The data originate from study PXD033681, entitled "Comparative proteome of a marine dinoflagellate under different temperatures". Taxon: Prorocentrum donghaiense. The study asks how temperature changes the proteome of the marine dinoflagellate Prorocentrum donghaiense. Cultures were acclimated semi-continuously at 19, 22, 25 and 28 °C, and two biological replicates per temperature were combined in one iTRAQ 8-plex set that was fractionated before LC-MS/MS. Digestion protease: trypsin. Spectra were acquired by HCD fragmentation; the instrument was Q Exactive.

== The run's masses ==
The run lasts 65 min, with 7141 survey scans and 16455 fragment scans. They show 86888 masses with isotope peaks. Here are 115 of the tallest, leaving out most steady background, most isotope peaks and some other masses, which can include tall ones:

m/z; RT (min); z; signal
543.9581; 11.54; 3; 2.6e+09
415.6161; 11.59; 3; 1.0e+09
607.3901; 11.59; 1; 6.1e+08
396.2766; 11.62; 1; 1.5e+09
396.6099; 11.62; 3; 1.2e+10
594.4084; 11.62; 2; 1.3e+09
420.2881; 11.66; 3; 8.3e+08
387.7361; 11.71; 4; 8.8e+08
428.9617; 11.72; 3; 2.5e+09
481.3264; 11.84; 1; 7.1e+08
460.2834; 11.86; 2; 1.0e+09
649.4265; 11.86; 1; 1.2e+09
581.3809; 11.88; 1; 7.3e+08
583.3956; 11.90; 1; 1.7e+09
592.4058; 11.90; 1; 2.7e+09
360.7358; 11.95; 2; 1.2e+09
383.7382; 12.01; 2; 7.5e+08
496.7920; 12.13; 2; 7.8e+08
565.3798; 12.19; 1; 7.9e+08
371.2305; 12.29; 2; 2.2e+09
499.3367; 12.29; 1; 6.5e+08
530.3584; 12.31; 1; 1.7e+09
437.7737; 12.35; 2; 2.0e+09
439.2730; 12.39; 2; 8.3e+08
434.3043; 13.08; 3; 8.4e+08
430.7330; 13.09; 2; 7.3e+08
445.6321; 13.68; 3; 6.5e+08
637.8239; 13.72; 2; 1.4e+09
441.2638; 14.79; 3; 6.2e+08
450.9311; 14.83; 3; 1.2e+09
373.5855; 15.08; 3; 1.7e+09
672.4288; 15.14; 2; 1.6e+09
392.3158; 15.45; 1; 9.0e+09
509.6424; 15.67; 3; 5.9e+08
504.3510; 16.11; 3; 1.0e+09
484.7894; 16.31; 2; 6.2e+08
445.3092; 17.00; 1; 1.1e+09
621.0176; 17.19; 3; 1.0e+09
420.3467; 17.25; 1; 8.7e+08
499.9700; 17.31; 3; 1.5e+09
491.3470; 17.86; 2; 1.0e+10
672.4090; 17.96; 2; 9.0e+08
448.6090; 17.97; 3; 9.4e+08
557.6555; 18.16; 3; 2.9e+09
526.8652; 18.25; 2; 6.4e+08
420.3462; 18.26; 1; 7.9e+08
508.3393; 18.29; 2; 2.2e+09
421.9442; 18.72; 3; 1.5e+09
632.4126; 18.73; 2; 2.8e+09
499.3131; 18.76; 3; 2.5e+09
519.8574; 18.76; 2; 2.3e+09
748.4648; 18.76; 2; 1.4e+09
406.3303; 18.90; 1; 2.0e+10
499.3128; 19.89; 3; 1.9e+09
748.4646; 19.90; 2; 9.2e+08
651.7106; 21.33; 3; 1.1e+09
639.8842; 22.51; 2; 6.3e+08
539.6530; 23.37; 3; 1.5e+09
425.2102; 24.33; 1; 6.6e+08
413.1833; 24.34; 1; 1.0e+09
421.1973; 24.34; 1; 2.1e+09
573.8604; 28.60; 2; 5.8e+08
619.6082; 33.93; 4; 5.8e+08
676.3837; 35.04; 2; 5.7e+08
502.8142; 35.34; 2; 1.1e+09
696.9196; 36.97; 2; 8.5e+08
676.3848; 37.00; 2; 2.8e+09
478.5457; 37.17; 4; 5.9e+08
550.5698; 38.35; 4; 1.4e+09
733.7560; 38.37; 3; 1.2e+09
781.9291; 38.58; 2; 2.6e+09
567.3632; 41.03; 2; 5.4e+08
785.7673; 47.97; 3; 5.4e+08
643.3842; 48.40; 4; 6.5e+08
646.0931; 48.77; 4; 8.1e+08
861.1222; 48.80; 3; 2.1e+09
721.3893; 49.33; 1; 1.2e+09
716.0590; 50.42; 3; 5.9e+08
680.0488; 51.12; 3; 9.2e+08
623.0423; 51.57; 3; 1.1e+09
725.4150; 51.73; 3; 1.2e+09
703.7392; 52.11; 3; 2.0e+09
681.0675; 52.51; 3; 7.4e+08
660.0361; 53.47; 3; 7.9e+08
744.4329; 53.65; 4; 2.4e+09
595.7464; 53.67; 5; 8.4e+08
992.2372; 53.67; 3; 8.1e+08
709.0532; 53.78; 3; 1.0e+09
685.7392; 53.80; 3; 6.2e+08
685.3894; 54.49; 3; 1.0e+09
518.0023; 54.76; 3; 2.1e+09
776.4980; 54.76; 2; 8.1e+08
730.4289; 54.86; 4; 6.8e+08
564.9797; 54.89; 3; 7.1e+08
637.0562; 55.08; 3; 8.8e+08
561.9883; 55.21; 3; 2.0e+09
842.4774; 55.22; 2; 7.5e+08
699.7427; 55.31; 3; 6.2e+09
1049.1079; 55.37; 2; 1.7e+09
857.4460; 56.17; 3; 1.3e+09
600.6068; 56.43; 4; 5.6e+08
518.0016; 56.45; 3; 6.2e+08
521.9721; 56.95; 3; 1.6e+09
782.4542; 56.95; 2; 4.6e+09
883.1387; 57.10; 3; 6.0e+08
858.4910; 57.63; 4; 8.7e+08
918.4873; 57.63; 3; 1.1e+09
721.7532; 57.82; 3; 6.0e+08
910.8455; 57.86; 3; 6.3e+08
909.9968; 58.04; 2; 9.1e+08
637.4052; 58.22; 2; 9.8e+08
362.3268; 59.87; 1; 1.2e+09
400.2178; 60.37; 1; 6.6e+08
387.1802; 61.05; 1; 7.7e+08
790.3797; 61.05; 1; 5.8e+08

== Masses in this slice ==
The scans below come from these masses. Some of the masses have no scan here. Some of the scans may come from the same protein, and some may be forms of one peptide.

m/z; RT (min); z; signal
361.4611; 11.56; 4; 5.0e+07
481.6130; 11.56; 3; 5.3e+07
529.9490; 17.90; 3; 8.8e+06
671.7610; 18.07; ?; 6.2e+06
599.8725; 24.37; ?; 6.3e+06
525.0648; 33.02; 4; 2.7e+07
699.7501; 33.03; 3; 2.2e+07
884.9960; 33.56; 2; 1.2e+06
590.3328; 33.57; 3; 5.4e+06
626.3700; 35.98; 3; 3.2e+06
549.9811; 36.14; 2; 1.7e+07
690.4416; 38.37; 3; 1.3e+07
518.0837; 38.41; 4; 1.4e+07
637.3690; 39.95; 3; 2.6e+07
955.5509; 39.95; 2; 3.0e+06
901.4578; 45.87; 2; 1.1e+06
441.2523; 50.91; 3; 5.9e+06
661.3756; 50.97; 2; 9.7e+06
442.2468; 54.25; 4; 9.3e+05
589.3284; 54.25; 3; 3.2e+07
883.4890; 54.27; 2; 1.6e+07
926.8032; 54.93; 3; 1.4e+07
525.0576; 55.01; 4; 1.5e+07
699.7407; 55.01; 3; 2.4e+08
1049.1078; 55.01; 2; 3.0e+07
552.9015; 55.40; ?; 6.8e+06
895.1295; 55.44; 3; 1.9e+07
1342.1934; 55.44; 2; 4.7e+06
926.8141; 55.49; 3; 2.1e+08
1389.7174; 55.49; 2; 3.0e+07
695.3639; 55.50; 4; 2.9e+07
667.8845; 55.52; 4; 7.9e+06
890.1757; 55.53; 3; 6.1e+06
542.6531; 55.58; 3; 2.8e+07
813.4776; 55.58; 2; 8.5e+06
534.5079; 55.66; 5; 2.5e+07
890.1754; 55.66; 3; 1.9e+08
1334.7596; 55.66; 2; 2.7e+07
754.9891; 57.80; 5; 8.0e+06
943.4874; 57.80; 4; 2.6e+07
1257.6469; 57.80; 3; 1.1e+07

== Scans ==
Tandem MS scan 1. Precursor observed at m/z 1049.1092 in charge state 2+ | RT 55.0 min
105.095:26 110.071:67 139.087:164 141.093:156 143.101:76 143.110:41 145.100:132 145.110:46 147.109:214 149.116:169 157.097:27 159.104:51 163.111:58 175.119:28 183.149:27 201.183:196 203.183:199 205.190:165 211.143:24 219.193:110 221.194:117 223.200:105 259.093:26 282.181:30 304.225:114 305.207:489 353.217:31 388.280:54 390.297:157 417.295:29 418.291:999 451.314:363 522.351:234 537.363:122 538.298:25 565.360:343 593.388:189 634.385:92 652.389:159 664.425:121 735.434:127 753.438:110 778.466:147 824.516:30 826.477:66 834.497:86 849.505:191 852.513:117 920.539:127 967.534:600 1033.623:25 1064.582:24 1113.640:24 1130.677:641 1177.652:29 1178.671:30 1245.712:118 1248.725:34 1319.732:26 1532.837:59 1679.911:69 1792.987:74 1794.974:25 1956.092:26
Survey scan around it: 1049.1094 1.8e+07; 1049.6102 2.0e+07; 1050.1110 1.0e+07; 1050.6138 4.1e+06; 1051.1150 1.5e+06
Hits:
  (itraq8)-LFSTVDPLAANAAAK(itraq8) [very strong]
Protein: Peridinin-chlorophyll a-binding protein (PCP, A0A2U8YM09, Prorocentrum donghaiense)
Identified fragments: {"183.149": "PL-CO internal", "211.143": "PL internal", "282.181": "PLA internal", "353.217": "PLAA internal", "390.297": "a1", "418.291": "b1", "451.314": "y1", "522.351": "y2", "537.363": "a2", "538.298": "PLAANA internal", "565.360": "b2", "593.388": "y3", "634.385": "b3-H2O", "652.389": "b3", "664.425": "y4", "735.434": "b4-H2O", "753.438": "b4", "778.466": "y5", "824.516": "a5", "834.497": "b5-H2O", "849.505": "y6", "852.513": "b5", "920.539": "y7", "967.534": "b6", "1033.623": "y8", "1064.582": "b7", "1113.640": "y9-NH3", "1130.677": "y9", "1245.712": "y10", "1319.732": "b10", "1532.837": "y13", "1679.911": "y14"}

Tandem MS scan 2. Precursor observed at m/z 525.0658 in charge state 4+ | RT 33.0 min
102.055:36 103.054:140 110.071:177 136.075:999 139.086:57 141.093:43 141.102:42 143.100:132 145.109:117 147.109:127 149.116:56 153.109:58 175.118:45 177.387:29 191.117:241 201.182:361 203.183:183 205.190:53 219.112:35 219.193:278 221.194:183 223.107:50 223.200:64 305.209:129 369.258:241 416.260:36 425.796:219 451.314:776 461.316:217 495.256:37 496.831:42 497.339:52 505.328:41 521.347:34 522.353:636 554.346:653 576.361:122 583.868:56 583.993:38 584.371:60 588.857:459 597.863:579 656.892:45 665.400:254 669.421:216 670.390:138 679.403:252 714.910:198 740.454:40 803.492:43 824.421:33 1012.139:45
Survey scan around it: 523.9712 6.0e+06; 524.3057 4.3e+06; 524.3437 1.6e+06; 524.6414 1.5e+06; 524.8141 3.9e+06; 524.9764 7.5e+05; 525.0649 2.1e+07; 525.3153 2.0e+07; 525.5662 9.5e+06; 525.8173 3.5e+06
Hits:
  (itraq8)-K(itraq8)LAADSYAFAK(itraq8) [very strong]
Protein: Peridinin-chlorophyll a-binding protein (PCP, A0A2U8YM09, Prorocentrum donghaiense)
Identified fragments: {"136.075": "immonium Y", "191.117": "AF-CO internal", "219.112": "AF internal", "305.209": "tag ion", "369.258": "b1++", "425.796": "b2++", "451.314": "y1", "461.316": "b3++", "496.831": "b4++", "505.328": "y2-NH3", "522.353": "y2", "554.346": "b5++", "588.857": "b6-H2O++", "597.863": "b6++", "669.421": "y3", "670.390": "b7-H2O++", "679.403": "b7++", "714.910": "b8++", "740.454": "y4"}

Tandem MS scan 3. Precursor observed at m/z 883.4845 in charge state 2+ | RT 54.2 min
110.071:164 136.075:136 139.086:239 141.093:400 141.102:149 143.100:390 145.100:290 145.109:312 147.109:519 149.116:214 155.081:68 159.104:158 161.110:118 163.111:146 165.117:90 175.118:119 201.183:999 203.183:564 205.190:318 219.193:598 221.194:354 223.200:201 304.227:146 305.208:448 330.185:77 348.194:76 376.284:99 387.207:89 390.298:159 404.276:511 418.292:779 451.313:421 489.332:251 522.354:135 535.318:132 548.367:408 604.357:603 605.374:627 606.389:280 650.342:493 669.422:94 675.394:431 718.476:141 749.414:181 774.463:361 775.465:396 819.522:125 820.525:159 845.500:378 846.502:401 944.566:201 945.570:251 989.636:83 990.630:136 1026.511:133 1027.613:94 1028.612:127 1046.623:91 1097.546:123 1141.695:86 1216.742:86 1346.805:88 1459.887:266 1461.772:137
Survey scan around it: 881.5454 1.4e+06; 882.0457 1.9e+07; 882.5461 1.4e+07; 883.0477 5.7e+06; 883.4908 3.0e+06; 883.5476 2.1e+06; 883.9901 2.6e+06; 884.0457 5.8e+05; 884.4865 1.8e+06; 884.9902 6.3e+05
Hits:
  (itraq8)-VMDVYNAFAK(itraq8) [strong]
Protein: Peridinin-chlorophyll a-binding protein (PCP, A0A2U8YM09, Prorocentrum donghaiense)
Identified fragments: {"136.075": "immonium Y", "305.208": "tag ion", "376.284": "a1", "404.276": "b1", "451.313": "y1", "522.354": "y2", "535.318": "b2", "650.342": "b3", "669.422": "y3", "749.414": "b4", "1026.511": "b6", "1097.546": "b7"}

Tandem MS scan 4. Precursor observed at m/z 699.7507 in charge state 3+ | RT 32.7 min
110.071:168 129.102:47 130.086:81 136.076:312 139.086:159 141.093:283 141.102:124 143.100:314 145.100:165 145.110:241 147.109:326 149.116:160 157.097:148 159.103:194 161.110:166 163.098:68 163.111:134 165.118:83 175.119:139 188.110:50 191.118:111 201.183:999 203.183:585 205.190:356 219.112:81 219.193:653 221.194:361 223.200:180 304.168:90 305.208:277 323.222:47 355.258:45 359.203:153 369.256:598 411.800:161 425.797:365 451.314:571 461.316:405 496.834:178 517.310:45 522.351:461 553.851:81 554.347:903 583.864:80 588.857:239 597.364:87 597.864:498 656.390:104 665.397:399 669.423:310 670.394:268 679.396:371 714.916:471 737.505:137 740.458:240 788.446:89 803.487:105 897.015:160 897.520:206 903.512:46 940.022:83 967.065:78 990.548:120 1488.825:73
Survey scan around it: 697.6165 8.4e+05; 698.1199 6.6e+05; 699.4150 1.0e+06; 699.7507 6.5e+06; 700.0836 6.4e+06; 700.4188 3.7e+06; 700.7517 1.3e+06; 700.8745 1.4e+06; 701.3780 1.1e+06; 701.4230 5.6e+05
The same neutral mass as scan 2, at another charge and at about the same time. The peaks in common include that scan's b5++, b6++, b7++, b8++, y1, y2, y3 and y4.
Hits:
  (itraq8)-K(itraq8)LAADSYAFAK(itraq8) [very strong]
Protein: Peridinin-chlorophyll a-binding protein (PCP, A0A2U8YM09, Prorocentrum donghaiense)
Identified fragments: {"136.076": "immonium Y", "191.118": "AF-CO internal", "219.112": "AF internal", "305.208": "tag ion", "369.256": "b1++", "425.797": "b2++", "451.314": "y1", "461.316": "b3++", "496.834": "b4++", "522.351": "y2", "554.347": "b5++", "588.857": "b6-H2O++", "597.864": "b6++", "669.423": "y3", "670.394": "b7-H2O++", "679.396": "b7++", "714.916": "b8++", "737.505": "b1", "740.458": "y4", "788.446": "b9++", "903.512": "y5", "990.548": "y6"}

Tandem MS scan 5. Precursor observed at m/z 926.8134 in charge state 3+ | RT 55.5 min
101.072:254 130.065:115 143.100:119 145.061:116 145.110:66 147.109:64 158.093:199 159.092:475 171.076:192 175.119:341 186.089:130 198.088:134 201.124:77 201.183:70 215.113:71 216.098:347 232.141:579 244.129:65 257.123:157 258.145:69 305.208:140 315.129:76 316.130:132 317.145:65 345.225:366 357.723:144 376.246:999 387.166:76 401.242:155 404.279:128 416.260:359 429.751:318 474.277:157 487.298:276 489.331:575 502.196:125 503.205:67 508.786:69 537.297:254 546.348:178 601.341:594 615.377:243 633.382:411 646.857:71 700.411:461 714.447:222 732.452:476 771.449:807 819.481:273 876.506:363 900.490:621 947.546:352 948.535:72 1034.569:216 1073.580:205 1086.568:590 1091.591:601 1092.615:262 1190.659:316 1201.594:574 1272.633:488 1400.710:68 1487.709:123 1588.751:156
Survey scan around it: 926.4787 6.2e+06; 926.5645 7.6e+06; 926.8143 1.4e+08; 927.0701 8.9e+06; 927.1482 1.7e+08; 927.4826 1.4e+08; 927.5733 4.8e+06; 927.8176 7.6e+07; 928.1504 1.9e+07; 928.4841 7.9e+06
Hits:
  (itraq8)-AIGSASGANGVTSQADWEAVNAALGR via the M+1 peak [moderate]
  (itraq8)-AIGSASGAN(deam)GVTSQADWEAVNAALGR [very weak]
The 1 Da shift has two readings: isotope or deamidation.
Protein: Peridinin-chlorophyll a-binding protein (PCP, A0A2U8YM09, Prorocentrum donghaiense)
Identified fragments under the best match: {"101.072": "immonium Q", "145.061": "GS internal", "158.093": "y1-NH3", "159.092": "immonium W", "175.119": "y1", "186.089": "AN internal", "198.088": "SQ-H2O internal", "201.124": "VT internal", "215.113": "y2-NH3", "216.098": "SQ internal", "232.141": "y2", "257.123": "NAA internal", "258.145": "IGS internal", "315.129": "QAD internal", "316.130": "WE internal", "317.145": "TSQ internal", "345.225": "y3", "376.246": "b1", "387.166": "WEA internal", "416.260": "y4", "487.298": "y5", "489.331": "b2", "502.196": "ADWE internal", "546.348": "b3", "601.341": "y6", "615.377": "b4-H2O", "633.382": "b4", "700.411": "y7", "771.449": "y8", "900.490": "y9", "1086.568": "y10", "1201.594": "y11", "1272.633": "y12", "1400.710": "y13", "1487.709": "y14", "1588.751": "y15"}

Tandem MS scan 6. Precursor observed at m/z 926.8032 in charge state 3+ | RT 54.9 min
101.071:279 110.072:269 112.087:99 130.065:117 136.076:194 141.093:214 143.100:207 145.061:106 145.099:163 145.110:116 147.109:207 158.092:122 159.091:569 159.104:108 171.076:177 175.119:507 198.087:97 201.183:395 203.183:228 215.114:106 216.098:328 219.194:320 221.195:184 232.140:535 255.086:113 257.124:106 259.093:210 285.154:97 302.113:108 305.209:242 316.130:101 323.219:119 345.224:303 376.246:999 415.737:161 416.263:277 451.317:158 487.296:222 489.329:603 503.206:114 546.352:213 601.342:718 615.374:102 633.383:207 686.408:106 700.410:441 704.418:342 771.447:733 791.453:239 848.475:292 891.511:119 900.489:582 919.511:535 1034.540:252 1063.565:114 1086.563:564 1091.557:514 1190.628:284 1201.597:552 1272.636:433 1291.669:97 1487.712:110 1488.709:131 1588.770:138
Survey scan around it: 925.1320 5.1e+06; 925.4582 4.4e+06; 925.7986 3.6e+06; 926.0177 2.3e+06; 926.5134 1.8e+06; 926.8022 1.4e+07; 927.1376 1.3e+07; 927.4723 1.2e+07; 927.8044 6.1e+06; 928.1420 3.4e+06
Hits:
  (itraq8)-AIGSASGAN(deam)GVTSQADWEAVNAALGR [very strong]
Protein: Peridinin-chlorophyll a-binding protein (PCP, A0A2U8YM09, Prorocentrum donghaiense)
Identified fragments: {"101.071": "immonium Q", "112.087": "immonium R-NH3", "145.061": "GS internal", "158.092": "y1-NH3", "159.091": "immonium W", "175.119": "y1", "198.087": "SQ-H2O internal", "215.114": "y2-NH3", "216.098": "SQ internal", "232.140": "y2", "257.124": "NAA internal", "285.154": "AVN internal", "302.113": "DW internal", "305.209": "tag ion", "316.130": "WE internal", "345.224": "y3", "376.246": "b1", "416.263": "y4", "487.296": "y5", "489.329": "b2", "546.352": "b3", "601.342": "y6", "615.374": "b4-H2O", "633.383": "b4", "686.408": "b5-H2O", "700.410": "y7", "704.418": "b5", "771.447": "y8", "791.453": "b6", "848.475": "b7", "891.511": "a8", "900.489": "y9", "919.511": "b8", "1034.540": "b9", "1063.565": "a10", "1086.563": "y10", "1091.557": "b10", "1190.628": "b11", "1201.597": "y11", "1272.636": "y12", "1291.669": "b12", "1487.712": "y14", "1488.709": "y14 13C", "1588.770": "y15"}

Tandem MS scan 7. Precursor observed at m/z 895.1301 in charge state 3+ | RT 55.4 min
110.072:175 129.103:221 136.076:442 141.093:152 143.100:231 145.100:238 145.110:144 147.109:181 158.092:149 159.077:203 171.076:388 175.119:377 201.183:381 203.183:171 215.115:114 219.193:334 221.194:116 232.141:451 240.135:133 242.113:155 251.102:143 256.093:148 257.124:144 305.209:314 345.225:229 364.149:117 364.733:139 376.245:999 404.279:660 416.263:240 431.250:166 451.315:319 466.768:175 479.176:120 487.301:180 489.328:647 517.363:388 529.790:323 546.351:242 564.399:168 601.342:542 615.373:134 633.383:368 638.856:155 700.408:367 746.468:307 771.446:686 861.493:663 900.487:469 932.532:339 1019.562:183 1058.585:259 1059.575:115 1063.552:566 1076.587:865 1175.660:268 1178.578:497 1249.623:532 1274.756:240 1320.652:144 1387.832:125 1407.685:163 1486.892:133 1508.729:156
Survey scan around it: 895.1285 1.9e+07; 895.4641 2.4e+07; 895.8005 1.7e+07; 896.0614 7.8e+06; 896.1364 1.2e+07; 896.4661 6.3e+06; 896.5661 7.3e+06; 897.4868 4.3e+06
Hits:
  (itraq8)-AIGSIDASGVTSAADYEAVNAALGR [very strong]
Protein: Peridinin-chlorophyll a-binding protein (PCP, A0A2U8YM09, Prorocentrum donghaiense)
Identified fragments: {"136.076": "immonium Y", "158.092": "y1-NH3", "159.077": "AS internal", "175.119": "y1", "215.115": "y2-NH3", "232.141": "y2", "257.124": "NAA internal", "305.209": "tag ion", "345.225": "y3", "364.149": "YEA internal", "376.245": "b1", "416.263": "y4", "479.176": "ADYE internal", "487.301": "y5", "489.328": "b2", "546.351": "b3", "601.342": "y6", "615.373": "b4-H2O", "633.383": "b4", "700.408": "y7", "746.468": "b5", "771.446": "y8", "861.493": "b6", "900.487": "y9", "932.532": "b7", "1019.562": "b8", "1058.585": "b9-H2O", "1063.552": "y10", "1076.587": "b9", "1175.660": "b10", "1178.578": "y11", "1249.623": "y12", "1320.652": "y13", "1407.685": "y14", "1508.729": "y15"}

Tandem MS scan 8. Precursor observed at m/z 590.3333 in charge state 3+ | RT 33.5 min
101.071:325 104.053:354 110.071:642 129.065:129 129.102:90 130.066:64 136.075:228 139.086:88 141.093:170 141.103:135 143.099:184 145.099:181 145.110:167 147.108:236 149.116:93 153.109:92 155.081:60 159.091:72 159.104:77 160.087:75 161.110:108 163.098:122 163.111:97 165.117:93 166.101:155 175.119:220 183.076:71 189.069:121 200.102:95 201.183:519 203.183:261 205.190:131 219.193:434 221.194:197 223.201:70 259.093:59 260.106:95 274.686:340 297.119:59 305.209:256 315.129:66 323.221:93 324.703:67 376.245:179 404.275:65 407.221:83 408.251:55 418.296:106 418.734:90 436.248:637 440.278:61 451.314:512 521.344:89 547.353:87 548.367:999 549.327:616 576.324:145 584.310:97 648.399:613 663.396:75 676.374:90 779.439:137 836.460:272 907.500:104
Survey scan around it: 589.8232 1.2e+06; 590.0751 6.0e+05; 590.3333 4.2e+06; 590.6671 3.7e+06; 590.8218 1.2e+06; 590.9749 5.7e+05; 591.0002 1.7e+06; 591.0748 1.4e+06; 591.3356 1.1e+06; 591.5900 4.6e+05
Hits:
  (itraq8)-MIVMGAQADPK(itraq8) [very strong]
Protein: Peridinin-chlorophyll a-binding protein (PCP, A0A2U8YM09, Prorocentrum donghaiense)
Identified fragments: {"101.071": "immonium Q", "104.053": "immonium M", "260.106": "MGA internal", "274.686": "y2++", "305.209": "tag ion", "315.129": "QAD internal", "408.251": "a1", "436.248": "b1", "451.314": "y1", "548.367": "y2", "549.327": "b2", "648.399": "b3", "663.396": "y3", "779.439": "b4", "836.460": "b5", "907.500": "b6"}

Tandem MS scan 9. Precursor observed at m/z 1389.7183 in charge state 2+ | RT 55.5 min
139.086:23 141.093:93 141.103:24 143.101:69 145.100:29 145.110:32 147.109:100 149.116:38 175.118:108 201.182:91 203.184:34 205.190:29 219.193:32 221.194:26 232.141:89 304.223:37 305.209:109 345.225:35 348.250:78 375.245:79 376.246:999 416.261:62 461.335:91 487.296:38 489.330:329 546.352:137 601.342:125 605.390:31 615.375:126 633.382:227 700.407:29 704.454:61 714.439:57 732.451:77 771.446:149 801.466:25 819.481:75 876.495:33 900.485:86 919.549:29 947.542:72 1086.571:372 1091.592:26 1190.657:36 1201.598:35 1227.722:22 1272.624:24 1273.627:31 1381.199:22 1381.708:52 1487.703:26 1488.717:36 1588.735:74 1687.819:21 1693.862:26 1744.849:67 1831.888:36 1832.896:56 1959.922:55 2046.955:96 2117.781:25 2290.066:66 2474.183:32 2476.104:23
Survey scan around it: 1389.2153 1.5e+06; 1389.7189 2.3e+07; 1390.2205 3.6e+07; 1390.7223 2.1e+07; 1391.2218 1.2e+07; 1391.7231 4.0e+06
Hits:
  (itraq8)-AIGSASGANGVTSQADWEAVNAALGR via the M+1 peak [weak]
  (itraq8)-AIGSASGAN(deam)GVTSQADWEAVNAALGR [very weak]
The 1 Da shift has two readings: isotope or deamidation.
Protein: Peridinin-chlorophyll a-binding protein (PCP, A0A2U8YM09, Prorocentrum donghaiense)
Identified fragments under the best match: {"175.118": "y1", "232.141": "y2", "305.209": "tag ion", "345.225": "y3", "348.250": "a1", "376.246": "b1", "416.261": "y4", "461.335": "a2", "487.296": "y5", "489.330": "b2", "546.352": "b3", "601.342": "y6", "605.390": "a4", "615.375": "b4-H2O", "633.382": "b4", "700.407": "y7", "771.446": "y8", "900.485": "y9", "1086.571": "y10", "1201.598": "y11", "1272.624": "y12", "1273.627": "y12 13C", "1487.703": "y14", "1488.717": "y14 13C", "1588.735": "y15", "1687.819": "y16", "1744.849": "y17"}

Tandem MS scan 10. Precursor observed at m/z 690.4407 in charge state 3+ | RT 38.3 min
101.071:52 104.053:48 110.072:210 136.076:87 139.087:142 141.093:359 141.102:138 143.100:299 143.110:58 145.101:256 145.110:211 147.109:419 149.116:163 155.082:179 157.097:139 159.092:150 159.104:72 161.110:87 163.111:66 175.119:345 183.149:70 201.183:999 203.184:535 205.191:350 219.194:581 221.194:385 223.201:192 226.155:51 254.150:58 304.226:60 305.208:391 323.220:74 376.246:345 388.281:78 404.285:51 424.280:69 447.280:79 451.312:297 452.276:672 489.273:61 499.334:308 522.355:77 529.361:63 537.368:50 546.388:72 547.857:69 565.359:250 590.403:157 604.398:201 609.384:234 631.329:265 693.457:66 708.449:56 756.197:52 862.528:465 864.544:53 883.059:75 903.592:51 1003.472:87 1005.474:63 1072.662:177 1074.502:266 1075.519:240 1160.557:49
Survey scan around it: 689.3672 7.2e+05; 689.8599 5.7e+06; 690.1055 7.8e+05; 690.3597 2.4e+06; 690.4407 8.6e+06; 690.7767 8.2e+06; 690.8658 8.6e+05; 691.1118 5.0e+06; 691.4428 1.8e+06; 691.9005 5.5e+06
Hits:
  (itraq8)-FIK(itraq8)PLPGVSAK(itraq8) [strong]
Protein: Peridinin-chlorophyll a-binding protein (PCP, A0A2U8YM09, Prorocentrum donghaiense)
Identified fragments: {"305.208": "tag ion", "424.280": "a1", "451.312": "y1", "452.276": "b1", "499.334": "b3++", "522.355": "y2", "537.368": "a2", "547.857": "b4++", "565.359": "b2", "604.398": "b5++", "609.384": "y3", "708.449": "y4", "862.528": "y6", "1072.662": "y8"}

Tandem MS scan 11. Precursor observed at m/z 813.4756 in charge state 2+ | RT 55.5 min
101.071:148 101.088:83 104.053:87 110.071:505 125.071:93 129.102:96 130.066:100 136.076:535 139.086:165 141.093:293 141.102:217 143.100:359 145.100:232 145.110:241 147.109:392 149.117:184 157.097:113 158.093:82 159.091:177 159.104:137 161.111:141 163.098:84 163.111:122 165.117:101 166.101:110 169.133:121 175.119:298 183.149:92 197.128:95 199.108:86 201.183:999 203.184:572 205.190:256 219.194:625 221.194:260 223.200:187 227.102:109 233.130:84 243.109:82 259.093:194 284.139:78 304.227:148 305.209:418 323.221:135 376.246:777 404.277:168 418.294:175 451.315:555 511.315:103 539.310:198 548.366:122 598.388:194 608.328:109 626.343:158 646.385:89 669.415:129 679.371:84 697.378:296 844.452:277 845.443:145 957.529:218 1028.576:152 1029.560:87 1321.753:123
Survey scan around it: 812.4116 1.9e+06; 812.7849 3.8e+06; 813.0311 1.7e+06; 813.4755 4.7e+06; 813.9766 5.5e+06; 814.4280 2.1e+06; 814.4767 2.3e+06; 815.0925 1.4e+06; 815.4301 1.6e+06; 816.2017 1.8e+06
Hits:
  (itraq8)-AYSAFLAFK(itraq8) [very strong]
Protein: Peridinin-chlorophyll a-binding protein (PCP, A0A2U8YM09, Prorocentrum donghaiense)
Identified fragments: {"136.076": "immonium Y", "305.209": "tag ion", "376.246": "b1", "451.315": "y1", "511.315": "a2", "539.310": "b2", "598.388": "y2", "608.328": "b3-H2O", "626.343": "b3", "669.415": "y3", "679.371": "b4-H2O", "697.378": "b4", "844.452": "b5", "957.529": "b6", "1028.576": "b7"}

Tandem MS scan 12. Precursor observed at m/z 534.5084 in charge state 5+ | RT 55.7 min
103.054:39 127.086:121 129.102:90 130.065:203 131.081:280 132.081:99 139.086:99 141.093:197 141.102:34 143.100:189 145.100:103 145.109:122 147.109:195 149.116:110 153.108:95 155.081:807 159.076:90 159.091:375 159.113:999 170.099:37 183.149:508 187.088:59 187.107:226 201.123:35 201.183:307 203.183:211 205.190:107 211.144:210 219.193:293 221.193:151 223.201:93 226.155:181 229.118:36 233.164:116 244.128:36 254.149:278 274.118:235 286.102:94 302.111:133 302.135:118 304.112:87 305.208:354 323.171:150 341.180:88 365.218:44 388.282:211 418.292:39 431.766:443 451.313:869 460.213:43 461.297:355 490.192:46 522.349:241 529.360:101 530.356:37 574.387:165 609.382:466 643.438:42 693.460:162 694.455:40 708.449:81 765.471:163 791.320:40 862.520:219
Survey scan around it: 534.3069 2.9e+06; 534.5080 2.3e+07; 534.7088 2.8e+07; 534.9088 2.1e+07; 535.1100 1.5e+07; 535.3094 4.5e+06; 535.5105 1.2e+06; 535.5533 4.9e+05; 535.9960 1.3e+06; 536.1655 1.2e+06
Against scan 10, the neutral mass is about 599.21 Da heavier. Recurring here: scan 10's y1, y2, y3, y4 and y6.
Hits:
  SVDWTSDIFIK(itraq8)PLPGVSAK(itraq8) [very strong]
Protein: Peridinin-chlorophyll a-binding protein (PCP, A0A2U8YM09, Prorocentrum donghaiense)
Identified fragments: {"159.091": "immonium W", "159.113": "a2", "187.107": "b2", "244.128": "GVS internal", "254.149": "PGV internal", "286.102": "TSD-H2O internal", "302.135": "b3", "304.112": "TSD internal", "305.208": "tag ion", "341.180": "PGVS internal", "365.218": "PLPG internal", "431.766": "y6++", "451.313": "y1", "490.192": "DWTS internal", "522.349": "y2", "609.382": "y3", "643.438": "IK(itraq8)P internal", "708.449": "y4", "765.471": "y5", "791.320": "b7", "862.520": "y6"}

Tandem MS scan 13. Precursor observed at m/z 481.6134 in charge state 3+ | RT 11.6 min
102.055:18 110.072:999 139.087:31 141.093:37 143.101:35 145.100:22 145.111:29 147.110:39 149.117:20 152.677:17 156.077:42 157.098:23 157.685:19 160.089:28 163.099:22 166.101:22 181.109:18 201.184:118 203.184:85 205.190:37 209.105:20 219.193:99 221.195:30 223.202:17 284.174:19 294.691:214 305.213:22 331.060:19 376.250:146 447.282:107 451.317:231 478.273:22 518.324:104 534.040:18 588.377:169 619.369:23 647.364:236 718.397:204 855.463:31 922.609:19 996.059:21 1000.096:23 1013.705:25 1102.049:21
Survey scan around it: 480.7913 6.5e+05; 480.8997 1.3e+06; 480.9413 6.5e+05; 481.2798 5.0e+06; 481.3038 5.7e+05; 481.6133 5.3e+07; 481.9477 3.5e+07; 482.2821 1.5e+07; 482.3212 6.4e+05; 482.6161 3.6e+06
Hits:
  (itraq8)-AAAEAHHK(itraq8) [very strong]
Protein: Peridinin-chlorophyll a-binding protein (PCP, A0A2U8YM09, Prorocentrum donghaiense)
Identified fragments: {"102.055": "immonium E", "110.072": "immonium H", "181.109": "AH-CO internal", "209.105": "AH internal", "294.691": "y2++", "305.213": "tag ion", "376.250": "b1", "447.282": "b2", "451.317": "y1", "518.324": "b3", "588.377": "y2", "619.369": "a4", "647.364": "b4", "718.397": "b5", "855.463": "b6"}

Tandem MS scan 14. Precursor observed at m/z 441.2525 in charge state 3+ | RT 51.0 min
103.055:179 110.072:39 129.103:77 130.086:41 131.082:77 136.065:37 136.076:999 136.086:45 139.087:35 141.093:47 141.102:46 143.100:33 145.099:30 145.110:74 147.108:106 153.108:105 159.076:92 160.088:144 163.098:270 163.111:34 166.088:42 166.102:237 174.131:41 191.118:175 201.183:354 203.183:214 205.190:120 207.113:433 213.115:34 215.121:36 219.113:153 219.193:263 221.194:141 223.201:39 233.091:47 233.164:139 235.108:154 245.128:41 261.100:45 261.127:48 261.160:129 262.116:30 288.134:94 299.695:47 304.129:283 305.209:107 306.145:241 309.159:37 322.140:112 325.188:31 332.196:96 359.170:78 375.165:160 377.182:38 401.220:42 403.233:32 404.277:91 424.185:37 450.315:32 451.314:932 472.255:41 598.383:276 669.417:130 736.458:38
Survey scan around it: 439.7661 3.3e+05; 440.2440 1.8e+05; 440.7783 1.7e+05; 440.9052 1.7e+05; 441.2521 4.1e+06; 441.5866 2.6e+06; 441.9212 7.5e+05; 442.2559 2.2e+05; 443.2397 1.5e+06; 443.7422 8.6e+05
Relative to scan 11, the neutral mass is about 304.20 Da lighter. Recurring here: scan 11's y1, y2 and y3. Moved by the same mass: that scan's b2 to 235.108, b3 to 322.140.
Hits:
  AYSAFLAFK(itraq8) [strong]
Protein: Peridinin-chlorophyll a-binding protein (PCP, A0A2U8YM09, Prorocentrum donghaiense)
Identified fragments: {"131.082": "SA-CO internal", "136.076": "immonium Y", "159.076": "SA internal", "191.118": "AF-CO internal", "207.113": "a2", "219.113": "AF internal", "233.164": "FL-CO internal", "235.108": "b2", "261.160": "FL internal", "288.134": "SAF-H2O internal", "299.695": "y2++", "304.129": "b3-H2O", "305.209": "tag ion", "306.145": "SAF internal", "322.140": "b3", "332.196": "AFL internal", "375.165": "b4-H2O", "403.233": "AFLA internal", "451.314": "y1", "598.383": "y2", "669.417": "y3"}

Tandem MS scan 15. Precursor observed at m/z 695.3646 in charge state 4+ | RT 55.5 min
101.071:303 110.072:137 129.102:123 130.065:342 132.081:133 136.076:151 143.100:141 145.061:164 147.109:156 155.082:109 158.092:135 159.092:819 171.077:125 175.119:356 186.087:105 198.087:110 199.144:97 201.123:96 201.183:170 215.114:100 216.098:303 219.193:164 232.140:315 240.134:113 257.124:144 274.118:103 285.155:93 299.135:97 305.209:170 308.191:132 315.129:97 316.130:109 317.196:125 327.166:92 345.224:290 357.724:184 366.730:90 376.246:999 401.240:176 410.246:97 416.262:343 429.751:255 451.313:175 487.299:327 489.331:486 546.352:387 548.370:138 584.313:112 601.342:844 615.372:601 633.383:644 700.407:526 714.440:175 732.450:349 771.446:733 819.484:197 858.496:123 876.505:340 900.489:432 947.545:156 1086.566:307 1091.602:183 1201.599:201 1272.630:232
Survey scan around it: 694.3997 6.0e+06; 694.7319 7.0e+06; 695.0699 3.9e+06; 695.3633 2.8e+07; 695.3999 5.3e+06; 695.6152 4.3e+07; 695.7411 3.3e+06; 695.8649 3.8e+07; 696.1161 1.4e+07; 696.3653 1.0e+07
Hits:
  (itraq8)-AIGSASGANGVTSQADWEAVNAALGR via the M+1 peak [moderate]
  (itraq8)-AIGSASGAN(deam)GVTSQADWEAVNAALGR [very weak]
The 1 Da shift has two readings: isotope or deamidation.
Protein: Peridinin-chlorophyll a-binding protein (PCP, A0A2U8YM09, Prorocentrum donghaiense)
Identified fragments under the best match: {"101.071": "immonium Q", "145.061": "GS internal", "158.092": "y1-NH3", "159.092": "immonium W", "175.119": "y1", "186.087": "AN internal", "198.087": "SQ-H2O internal", "201.123": "VT internal", "215.114": "y2-NH3", "216.098": "SQ internal", "232.140": "y2", "257.124": "NAA internal", "285.155": "AVN internal", "315.129": "QAD internal", "316.130": "WE internal", "345.224": "y3", "376.246": "b1", "416.262": "y4", "487.299": "y5", "489.331": "b2", "546.352": "b3", "584.313": "y6-NH3", "601.342": "y6", "615.372": "b4-H2O", "633.383": "b4", "700.407": "y7", "771.446": "y8", "900.489": "y9", "1086.566": "y10", "1201.599": "y11", "1272.630": "y12"}

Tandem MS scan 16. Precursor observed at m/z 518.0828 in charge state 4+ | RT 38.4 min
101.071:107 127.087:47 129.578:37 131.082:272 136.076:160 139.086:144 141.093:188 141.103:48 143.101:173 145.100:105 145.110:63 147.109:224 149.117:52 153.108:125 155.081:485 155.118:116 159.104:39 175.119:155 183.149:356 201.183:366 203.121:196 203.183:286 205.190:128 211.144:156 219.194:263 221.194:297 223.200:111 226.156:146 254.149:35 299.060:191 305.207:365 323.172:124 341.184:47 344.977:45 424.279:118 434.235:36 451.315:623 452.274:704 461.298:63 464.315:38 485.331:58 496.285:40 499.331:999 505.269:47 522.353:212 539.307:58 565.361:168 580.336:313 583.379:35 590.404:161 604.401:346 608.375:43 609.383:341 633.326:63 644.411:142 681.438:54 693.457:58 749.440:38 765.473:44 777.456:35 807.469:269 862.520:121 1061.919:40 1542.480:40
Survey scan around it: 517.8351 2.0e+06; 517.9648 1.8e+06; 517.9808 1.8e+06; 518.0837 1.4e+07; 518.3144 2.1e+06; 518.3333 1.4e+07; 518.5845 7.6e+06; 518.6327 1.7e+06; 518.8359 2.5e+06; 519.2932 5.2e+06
Same neutral mass as scan 10, at another charge and at about the same time. The peaks in common include that scan's b1, b2, b3++, b5++, y1, y2, y3 and y6.
Hits:
  (itraq8)-FIK(itraq8)PLPGVSAK(itraq8) [strong]
Protein: Peridinin-chlorophyll a-binding protein (PCP, A0A2U8YM09, Prorocentrum donghaiense)
Identified fragments: {"254.149": "PGV internal", "424.279": "a1", "451.315": "y1", "452.274": "b1", "499.331": "b3++", "522.353": "y2", "565.361": "b2", "604.401": "b5++", "609.383": "y3", "644.411": "b6-NH3++", "681.438": "b7++", "765.473": "y5", "862.520": "y6"}

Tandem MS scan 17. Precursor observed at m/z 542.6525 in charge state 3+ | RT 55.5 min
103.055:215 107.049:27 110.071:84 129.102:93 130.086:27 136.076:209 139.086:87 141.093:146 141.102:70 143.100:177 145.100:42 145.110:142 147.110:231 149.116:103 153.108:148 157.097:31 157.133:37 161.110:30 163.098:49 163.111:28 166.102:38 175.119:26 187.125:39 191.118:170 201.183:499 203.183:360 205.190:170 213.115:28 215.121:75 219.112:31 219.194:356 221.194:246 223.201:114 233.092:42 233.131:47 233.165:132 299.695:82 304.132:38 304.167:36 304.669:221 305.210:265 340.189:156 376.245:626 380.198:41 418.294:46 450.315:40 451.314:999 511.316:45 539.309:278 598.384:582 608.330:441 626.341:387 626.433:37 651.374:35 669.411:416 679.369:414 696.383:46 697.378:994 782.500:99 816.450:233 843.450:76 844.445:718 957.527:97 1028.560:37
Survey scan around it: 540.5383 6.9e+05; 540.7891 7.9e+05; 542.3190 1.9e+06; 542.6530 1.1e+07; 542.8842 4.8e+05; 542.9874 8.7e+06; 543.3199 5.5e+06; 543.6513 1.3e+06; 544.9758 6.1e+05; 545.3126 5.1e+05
Same neutral mass as scan 11, in a different charge state and at about the same time. The peaks in common include scan 11's b3, b4, b5, b6, b7, y1, y2 and y3.
Hits:
  (itraq8)-AYSAFLAFK(itraq8) [very strong]
Protein: Peridinin-chlorophyll a-binding protein (PCP, A0A2U8YM09, Prorocentrum donghaiense)
Identified fragments: {"136.076": "immonium Y", "191.118": "AF-CO internal", "219.112": "AF internal", "299.695": "y2++", "305.210": "tag ion", "376.245": "b1", "451.314": "y1", "511.316": "a2", "539.309": "b2", "598.384": "y2", "608.330": "b3-H2O", "626.341": "b3", "669.411": "y3", "679.369": "b4-H2O", "697.378": "b4", "782.500": "y4", "816.450": "a5", "844.445": "b5", "957.527": "b6", "1028.560": "b7"}

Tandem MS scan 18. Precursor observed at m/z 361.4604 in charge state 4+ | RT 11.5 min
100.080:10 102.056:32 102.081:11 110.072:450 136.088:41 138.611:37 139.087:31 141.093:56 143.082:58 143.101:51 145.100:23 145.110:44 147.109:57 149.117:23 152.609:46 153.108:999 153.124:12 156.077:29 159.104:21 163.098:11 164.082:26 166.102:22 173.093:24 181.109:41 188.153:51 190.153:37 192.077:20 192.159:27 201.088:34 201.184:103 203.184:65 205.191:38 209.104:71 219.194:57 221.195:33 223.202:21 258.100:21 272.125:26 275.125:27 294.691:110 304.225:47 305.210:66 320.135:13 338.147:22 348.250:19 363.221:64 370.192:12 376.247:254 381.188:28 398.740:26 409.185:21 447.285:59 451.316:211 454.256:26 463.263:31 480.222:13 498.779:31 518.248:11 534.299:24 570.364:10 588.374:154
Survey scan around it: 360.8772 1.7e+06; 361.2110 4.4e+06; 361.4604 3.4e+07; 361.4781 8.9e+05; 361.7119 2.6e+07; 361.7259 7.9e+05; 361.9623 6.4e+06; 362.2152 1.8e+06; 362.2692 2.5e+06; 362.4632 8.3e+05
The same neutral mass as scan 13, in a different charge state and at about the same time. The peaks in common include that scan's b1, b2, y1, y2 and y2++.
Hits:
  (itraq8)-AAAEAHHK(itraq8) [strong]
Protein: Peridinin-chlorophyll a-binding protein (PCP, A0A2U8YM09, Prorocentrum donghaiense)
Identified fragments: {"102.056": "immonium E", "110.072": "immonium H", "272.125": "AAE internal", "294.691": "y2++", "305.210": "tag ion", "320.135": "EAH-H2O internal", "338.147": "EAH internal", "348.250": "a1", "363.221": "y3++", "376.247": "b1", "398.740": "y4++", "409.185": "AEAH internal", "447.285": "b2", "451.316": "y1", "454.256": "y5-H2O++", "463.263": "y5++", "498.779": "y6++", "534.299": "y7++", "570.364": "y2-H2O", "588.374": "y2"}

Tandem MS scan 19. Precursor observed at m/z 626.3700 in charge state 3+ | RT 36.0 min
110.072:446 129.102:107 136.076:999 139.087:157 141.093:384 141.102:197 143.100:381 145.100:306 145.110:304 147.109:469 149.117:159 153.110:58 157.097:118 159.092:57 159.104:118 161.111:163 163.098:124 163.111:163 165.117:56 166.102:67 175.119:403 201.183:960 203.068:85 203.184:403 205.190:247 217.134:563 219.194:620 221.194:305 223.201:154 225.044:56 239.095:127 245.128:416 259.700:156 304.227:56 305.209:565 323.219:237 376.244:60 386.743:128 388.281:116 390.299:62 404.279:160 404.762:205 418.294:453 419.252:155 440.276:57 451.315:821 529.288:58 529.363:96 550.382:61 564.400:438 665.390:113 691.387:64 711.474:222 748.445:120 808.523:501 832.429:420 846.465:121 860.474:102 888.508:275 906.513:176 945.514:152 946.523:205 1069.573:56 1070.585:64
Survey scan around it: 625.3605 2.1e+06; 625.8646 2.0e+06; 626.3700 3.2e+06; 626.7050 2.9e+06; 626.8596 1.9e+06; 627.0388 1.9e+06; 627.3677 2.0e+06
Hits:
  K(itraq8)LSDASYPFLK(itraq8) [weak]
  (itraq8)-KLSDASYPFLK(itraq8) [very weak]
Too few site-determining ions to place the modification firmly.
Protein: Peridinin-chlorophyll a-binding protein (PCP, A0A2U8YM09, Prorocentrum donghaiense)
Identified fragments under the best match: {"136.076": "immonium Y", "305.209": "tag ion", "404.762": "y4++", "451.315": "y1", "529.363": "b2-NH3", "564.400": "y2", "711.474": "y3", "748.445": "b4", "808.523": "y4", "888.508": "b6-H2O", "906.513": "b6", "1069.573": "b7", "1070.585": "b7 13C"}

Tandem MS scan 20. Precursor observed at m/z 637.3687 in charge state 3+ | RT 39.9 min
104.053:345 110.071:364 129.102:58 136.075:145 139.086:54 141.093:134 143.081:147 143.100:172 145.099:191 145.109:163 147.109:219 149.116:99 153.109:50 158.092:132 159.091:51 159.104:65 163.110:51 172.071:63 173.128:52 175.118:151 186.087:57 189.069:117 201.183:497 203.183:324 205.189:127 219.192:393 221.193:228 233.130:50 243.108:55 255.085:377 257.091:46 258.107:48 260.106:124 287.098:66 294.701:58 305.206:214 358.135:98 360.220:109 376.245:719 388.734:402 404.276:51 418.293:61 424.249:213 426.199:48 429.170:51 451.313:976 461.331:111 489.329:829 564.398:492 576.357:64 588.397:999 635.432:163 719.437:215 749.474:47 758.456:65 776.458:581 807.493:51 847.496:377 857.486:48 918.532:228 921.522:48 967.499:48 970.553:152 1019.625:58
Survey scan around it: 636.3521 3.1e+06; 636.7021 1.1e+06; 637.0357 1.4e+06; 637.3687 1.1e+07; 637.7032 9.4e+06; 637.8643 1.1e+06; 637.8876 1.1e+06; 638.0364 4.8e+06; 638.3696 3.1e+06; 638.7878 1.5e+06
Hits:
  (itraq8)-AIVMGAAADGNALK(itraq8) [very strong]
Protein: Peridinin-chlorophyll a-binding protein (PCP, A0A2U8YM09, Prorocentrum donghaiense)
Identified fragments: {"104.053": "immonium M", "143.081": "AA internal", "158.092": "NA-CO internal", "172.071": "GN internal", "186.087": "NA internal", "189.069": "MG internal", "243.108": "GNA internal", "258.107": "AAD internal", "260.106": "MGA internal", "287.098": "DGN internal", "358.135": "ADGN internal", "376.245": "b1", "451.313": "y1", "461.331": "a2", "489.329": "b2", "564.398": "y2", "588.397": "b3", "635.432": "y3", "719.437": "b4", "749.474": "y4", "776.458": "b5", "847.496": "b6", "918.532": "b7", "921.522": "y6"}

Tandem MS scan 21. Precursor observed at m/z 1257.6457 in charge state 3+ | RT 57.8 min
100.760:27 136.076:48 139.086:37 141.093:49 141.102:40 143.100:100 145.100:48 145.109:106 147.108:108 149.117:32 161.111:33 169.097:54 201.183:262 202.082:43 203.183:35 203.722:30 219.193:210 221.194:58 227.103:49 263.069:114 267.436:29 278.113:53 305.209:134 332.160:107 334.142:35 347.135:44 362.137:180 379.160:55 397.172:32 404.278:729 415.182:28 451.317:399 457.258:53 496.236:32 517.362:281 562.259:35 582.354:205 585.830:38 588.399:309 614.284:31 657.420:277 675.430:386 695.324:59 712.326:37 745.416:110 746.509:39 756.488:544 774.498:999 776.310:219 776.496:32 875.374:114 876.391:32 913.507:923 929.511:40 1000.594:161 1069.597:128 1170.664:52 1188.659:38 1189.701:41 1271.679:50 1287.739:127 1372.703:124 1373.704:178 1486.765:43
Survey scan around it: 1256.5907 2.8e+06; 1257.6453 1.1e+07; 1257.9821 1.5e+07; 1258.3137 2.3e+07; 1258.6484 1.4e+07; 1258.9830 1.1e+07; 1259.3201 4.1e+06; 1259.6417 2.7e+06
Hits:
  (itraq8)-VIASVPESTVM(ox)DVYNSVSSITDSGVPAYMK(itraq8) [very strong]
Protein: Peridinin-chlorophyll a-binding protein (PCP, A0A2U8YM09, Prorocentrum donghaiense)
Identified fragments: {"136.076": "immonium Y", "141.102": "PA-CO internal", "169.097": "PA internal", "202.082": "NS internal", "227.103": "PE internal", "263.069": "M(ox)D internal", "278.113": "YN internal", "305.209": "tag ion", "332.160": "PAY internal", "362.137": "VM(ox)D internal", "404.278": "b1", "415.182": "PEST internal", "451.317": "y1", "457.258": "y5++", "517.362": "b2", "582.354": "y2", "588.399": "b3", "657.420": "b4-H2O", "675.430": "b4", "745.416": "y3", "746.509": "a5", "756.488": "b5-H2O", "774.498": "b5", "913.507": "y5", "1000.594": "b7", "1069.597": "y7", "1170.664": "b9-H2O", "1287.739": "b10", "1372.703": "y10", "1373.704": "y10 13C"}

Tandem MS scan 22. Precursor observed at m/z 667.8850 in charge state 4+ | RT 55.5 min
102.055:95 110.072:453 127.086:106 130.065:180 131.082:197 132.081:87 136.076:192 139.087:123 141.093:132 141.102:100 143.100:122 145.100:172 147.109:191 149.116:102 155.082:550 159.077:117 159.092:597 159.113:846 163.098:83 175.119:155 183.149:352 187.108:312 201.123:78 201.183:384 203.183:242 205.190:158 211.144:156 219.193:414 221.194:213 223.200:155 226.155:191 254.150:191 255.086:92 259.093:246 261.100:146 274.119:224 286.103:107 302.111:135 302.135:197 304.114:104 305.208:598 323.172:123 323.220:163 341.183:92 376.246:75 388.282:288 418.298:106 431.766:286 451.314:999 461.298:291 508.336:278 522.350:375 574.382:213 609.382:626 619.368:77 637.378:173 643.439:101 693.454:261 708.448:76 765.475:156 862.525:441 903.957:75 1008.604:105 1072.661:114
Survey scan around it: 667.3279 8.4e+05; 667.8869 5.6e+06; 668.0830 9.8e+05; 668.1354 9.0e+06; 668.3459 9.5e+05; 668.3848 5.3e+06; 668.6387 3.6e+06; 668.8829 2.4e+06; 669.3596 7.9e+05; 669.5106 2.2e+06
Same neutral mass as scan 12, at another charge and at about the same time. The peaks in common include that scan's b3, y1, y2, y3, y4, y5, y6 and y6++.
Hits:
  SVDWTSDIFIK(itraq8)PLPGVSAK(itraq8) [very strong]
Protein: Peridinin-chlorophyll a-binding protein (PCP, A0A2U8YM09, Prorocentrum donghaiense)
Identified fragments: {"159.092": "immonium W", "159.113": "a2", "187.108": "b2", "254.150": "PGV internal", "286.103": "TSD-H2O internal", "302.135": "b3", "304.114": "TSD internal", "431.766": "y6++", "451.314": "y1", "522.350": "y2", "609.382": "y3", "643.439": "IK(itraq8)P internal", "693.454": "FIK(itraq8) internal", "708.448": "y4", "765.475": "y5", "862.525": "y6", "1072.661": "y8"}

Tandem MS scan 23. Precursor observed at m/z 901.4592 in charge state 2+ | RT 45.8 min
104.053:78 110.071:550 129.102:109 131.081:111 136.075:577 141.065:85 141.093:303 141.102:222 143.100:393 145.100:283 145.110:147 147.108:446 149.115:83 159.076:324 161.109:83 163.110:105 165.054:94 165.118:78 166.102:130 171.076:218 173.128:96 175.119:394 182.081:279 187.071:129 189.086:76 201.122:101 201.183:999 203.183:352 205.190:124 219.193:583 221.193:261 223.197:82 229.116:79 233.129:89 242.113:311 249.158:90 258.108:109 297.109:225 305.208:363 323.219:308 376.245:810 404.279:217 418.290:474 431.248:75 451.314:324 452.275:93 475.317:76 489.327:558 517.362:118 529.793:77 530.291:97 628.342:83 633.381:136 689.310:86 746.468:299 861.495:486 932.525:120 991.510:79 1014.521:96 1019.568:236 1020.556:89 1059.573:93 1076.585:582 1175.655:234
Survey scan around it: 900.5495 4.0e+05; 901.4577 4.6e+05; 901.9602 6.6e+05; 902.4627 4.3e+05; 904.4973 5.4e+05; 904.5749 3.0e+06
Relative to scan 7, this peptide measures about 881.46 Da lighter. The peaks in common include scan 7's b2, b4, b5, b6, b7, b8, b9 and b10. Moved by the same mass: that scan's y11 to 297.109 (y2 here).
Hits:
  (itraq8)-AIGSIDASGVTSAADY [very strong]
Protein: Peridinin-chlorophyll a-binding protein (PCP, A0A2U8YM09, Prorocentrum donghaiense)
Identified fragments: {"136.075": "immonium Y", "182.081": "y1", "258.108": "AAD internal", "297.109": "y2", "376.245": "b1", "489.327": "b2", "633.381": "b4", "746.468": "b5", "861.495": "b6", "932.525": "b7", "1019.568": "b8", "1076.585": "b9", "1175.655": "b10"}

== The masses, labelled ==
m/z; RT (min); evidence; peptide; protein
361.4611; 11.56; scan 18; (itraq8)-AAAEAHHK(itraq8); PCP
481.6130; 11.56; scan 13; (itraq8)-AAAEAHHK(itraq8); PCP
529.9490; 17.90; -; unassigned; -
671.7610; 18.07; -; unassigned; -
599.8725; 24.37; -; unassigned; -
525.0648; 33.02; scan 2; (itraq8)-K(itraq8)LAADSYAFAK(itraq8); PCP
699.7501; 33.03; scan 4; (itraq8)-K(itraq8)LAADSYAFAK(itraq8); PCP
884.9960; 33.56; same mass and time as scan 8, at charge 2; (itraq8)-MIVMGAQADPK(itraq8); PCP
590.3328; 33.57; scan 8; (itraq8)-MIVMGAQADPK(itraq8); PCP
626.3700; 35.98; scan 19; K(itraq8)LSDASYPFLK(itraq8) (site uncertain); PCP
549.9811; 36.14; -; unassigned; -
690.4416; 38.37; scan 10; (itraq8)-FIK(itraq8)PLPGVSAK(itraq8); PCP
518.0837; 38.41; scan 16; (itraq8)-FIK(itraq8)PLPGVSAK(itraq8); PCP
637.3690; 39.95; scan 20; (itraq8)-AIVMGAAADGNALK(itraq8); PCP
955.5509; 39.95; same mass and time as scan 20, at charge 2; (itraq8)-AIVMGAAADGNALK(itraq8); PCP
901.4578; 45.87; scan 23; (itraq8)-AIGSIDASGVTSAADY; PCP
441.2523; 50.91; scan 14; AYSAFLAFK(itraq8); PCP
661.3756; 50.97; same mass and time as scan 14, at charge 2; AYSAFLAFK(itraq8); PCP
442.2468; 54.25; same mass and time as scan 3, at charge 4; (itraq8)-VMDVYNAFAK(itraq8); PCP
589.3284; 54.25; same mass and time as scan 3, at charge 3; (itraq8)-VMDVYNAFAK(itraq8); PCP
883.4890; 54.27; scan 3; (itraq8)-VMDVYNAFAK(itraq8); PCP
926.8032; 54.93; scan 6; (itraq8)-AIGSASGAN(deam)GVTSQADWEAVNAALGR; PCP
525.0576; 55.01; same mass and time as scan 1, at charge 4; (itraq8)-LFSTVDPLAANAAAK(itraq8); PCP
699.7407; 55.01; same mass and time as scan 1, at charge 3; (itraq8)-LFSTVDPLAANAAAK(itraq8); PCP
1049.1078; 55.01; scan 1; (itraq8)-LFSTVDPLAANAAAK(itraq8); PCP
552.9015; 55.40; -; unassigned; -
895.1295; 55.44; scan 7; (itraq8)-AIGSIDASGVTSAADYEAVNAALGR; PCP
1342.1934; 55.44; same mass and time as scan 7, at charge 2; (itraq8)-AIGSIDASGVTSAADYEAVNAALGR; PCP
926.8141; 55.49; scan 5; (itraq8)-AIGSASGANGVTSQADWEAVNAALGR via the M+1 peak (uncertain); PCP
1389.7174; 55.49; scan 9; (itraq8)-AIGSASGANGVTSQADWEAVNAALGR via the M+1 peak (uncertain); PCP
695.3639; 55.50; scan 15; (itraq8)-AIGSASGANGVTSQADWEAVNAALGR via the M+1 peak (uncertain); PCP
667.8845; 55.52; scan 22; SVDWTSDIFIK(itraq8)PLPGVSAK(itraq8); PCP
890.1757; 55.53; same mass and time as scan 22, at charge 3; SVDWTSDIFIK(itraq8)PLPGVSAK(itraq8); PCP
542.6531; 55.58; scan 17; (itraq8)-AYSAFLAFK(itraq8); PCP
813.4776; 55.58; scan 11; (itraq8)-AYSAFLAFK(itraq8); PCP
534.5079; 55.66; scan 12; SVDWTSDIFIK(itraq8)PLPGVSAK(itraq8); PCP
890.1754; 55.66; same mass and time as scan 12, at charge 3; SVDWTSDIFIK(itraq8)PLPGVSAK(itraq8); PCP
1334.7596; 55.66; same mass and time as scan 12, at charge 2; SVDWTSDIFIK(itraq8)PLPGVSAK(itraq8); PCP
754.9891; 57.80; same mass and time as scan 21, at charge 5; (itraq8)-VIASVPESTVM(ox)DVYNSVSSITDSGVPAYMK(itraq8); PCP
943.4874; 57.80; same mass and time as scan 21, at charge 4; (itraq8)-VIASVPESTVM(ox)DVYNSVSSITDSGVPAYMK(itraq8); PCP
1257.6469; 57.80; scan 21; (itraq8)-VIASVPESTVM(ox)DVYNSVSSITDSGVPAYMK(itraq8); PCP

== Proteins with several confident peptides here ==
- Scans 1, 2, 3, 4, 5, 6, 7, 8, 9, 10, 11, 12, 13, 14, 15, 16, 17, 18, 19, 20, 21, 22 and 23: 14 peptides of Peridinin-chlorophyll a-binding protein (PCP, A0A2U8YM09, Prorocentrum donghaiense). These scans cover residues 62-72, 100-110, 114-177, 188-196, 225-254, 263-276, 285-309, 319-328 and 338-352 of its 365 residues.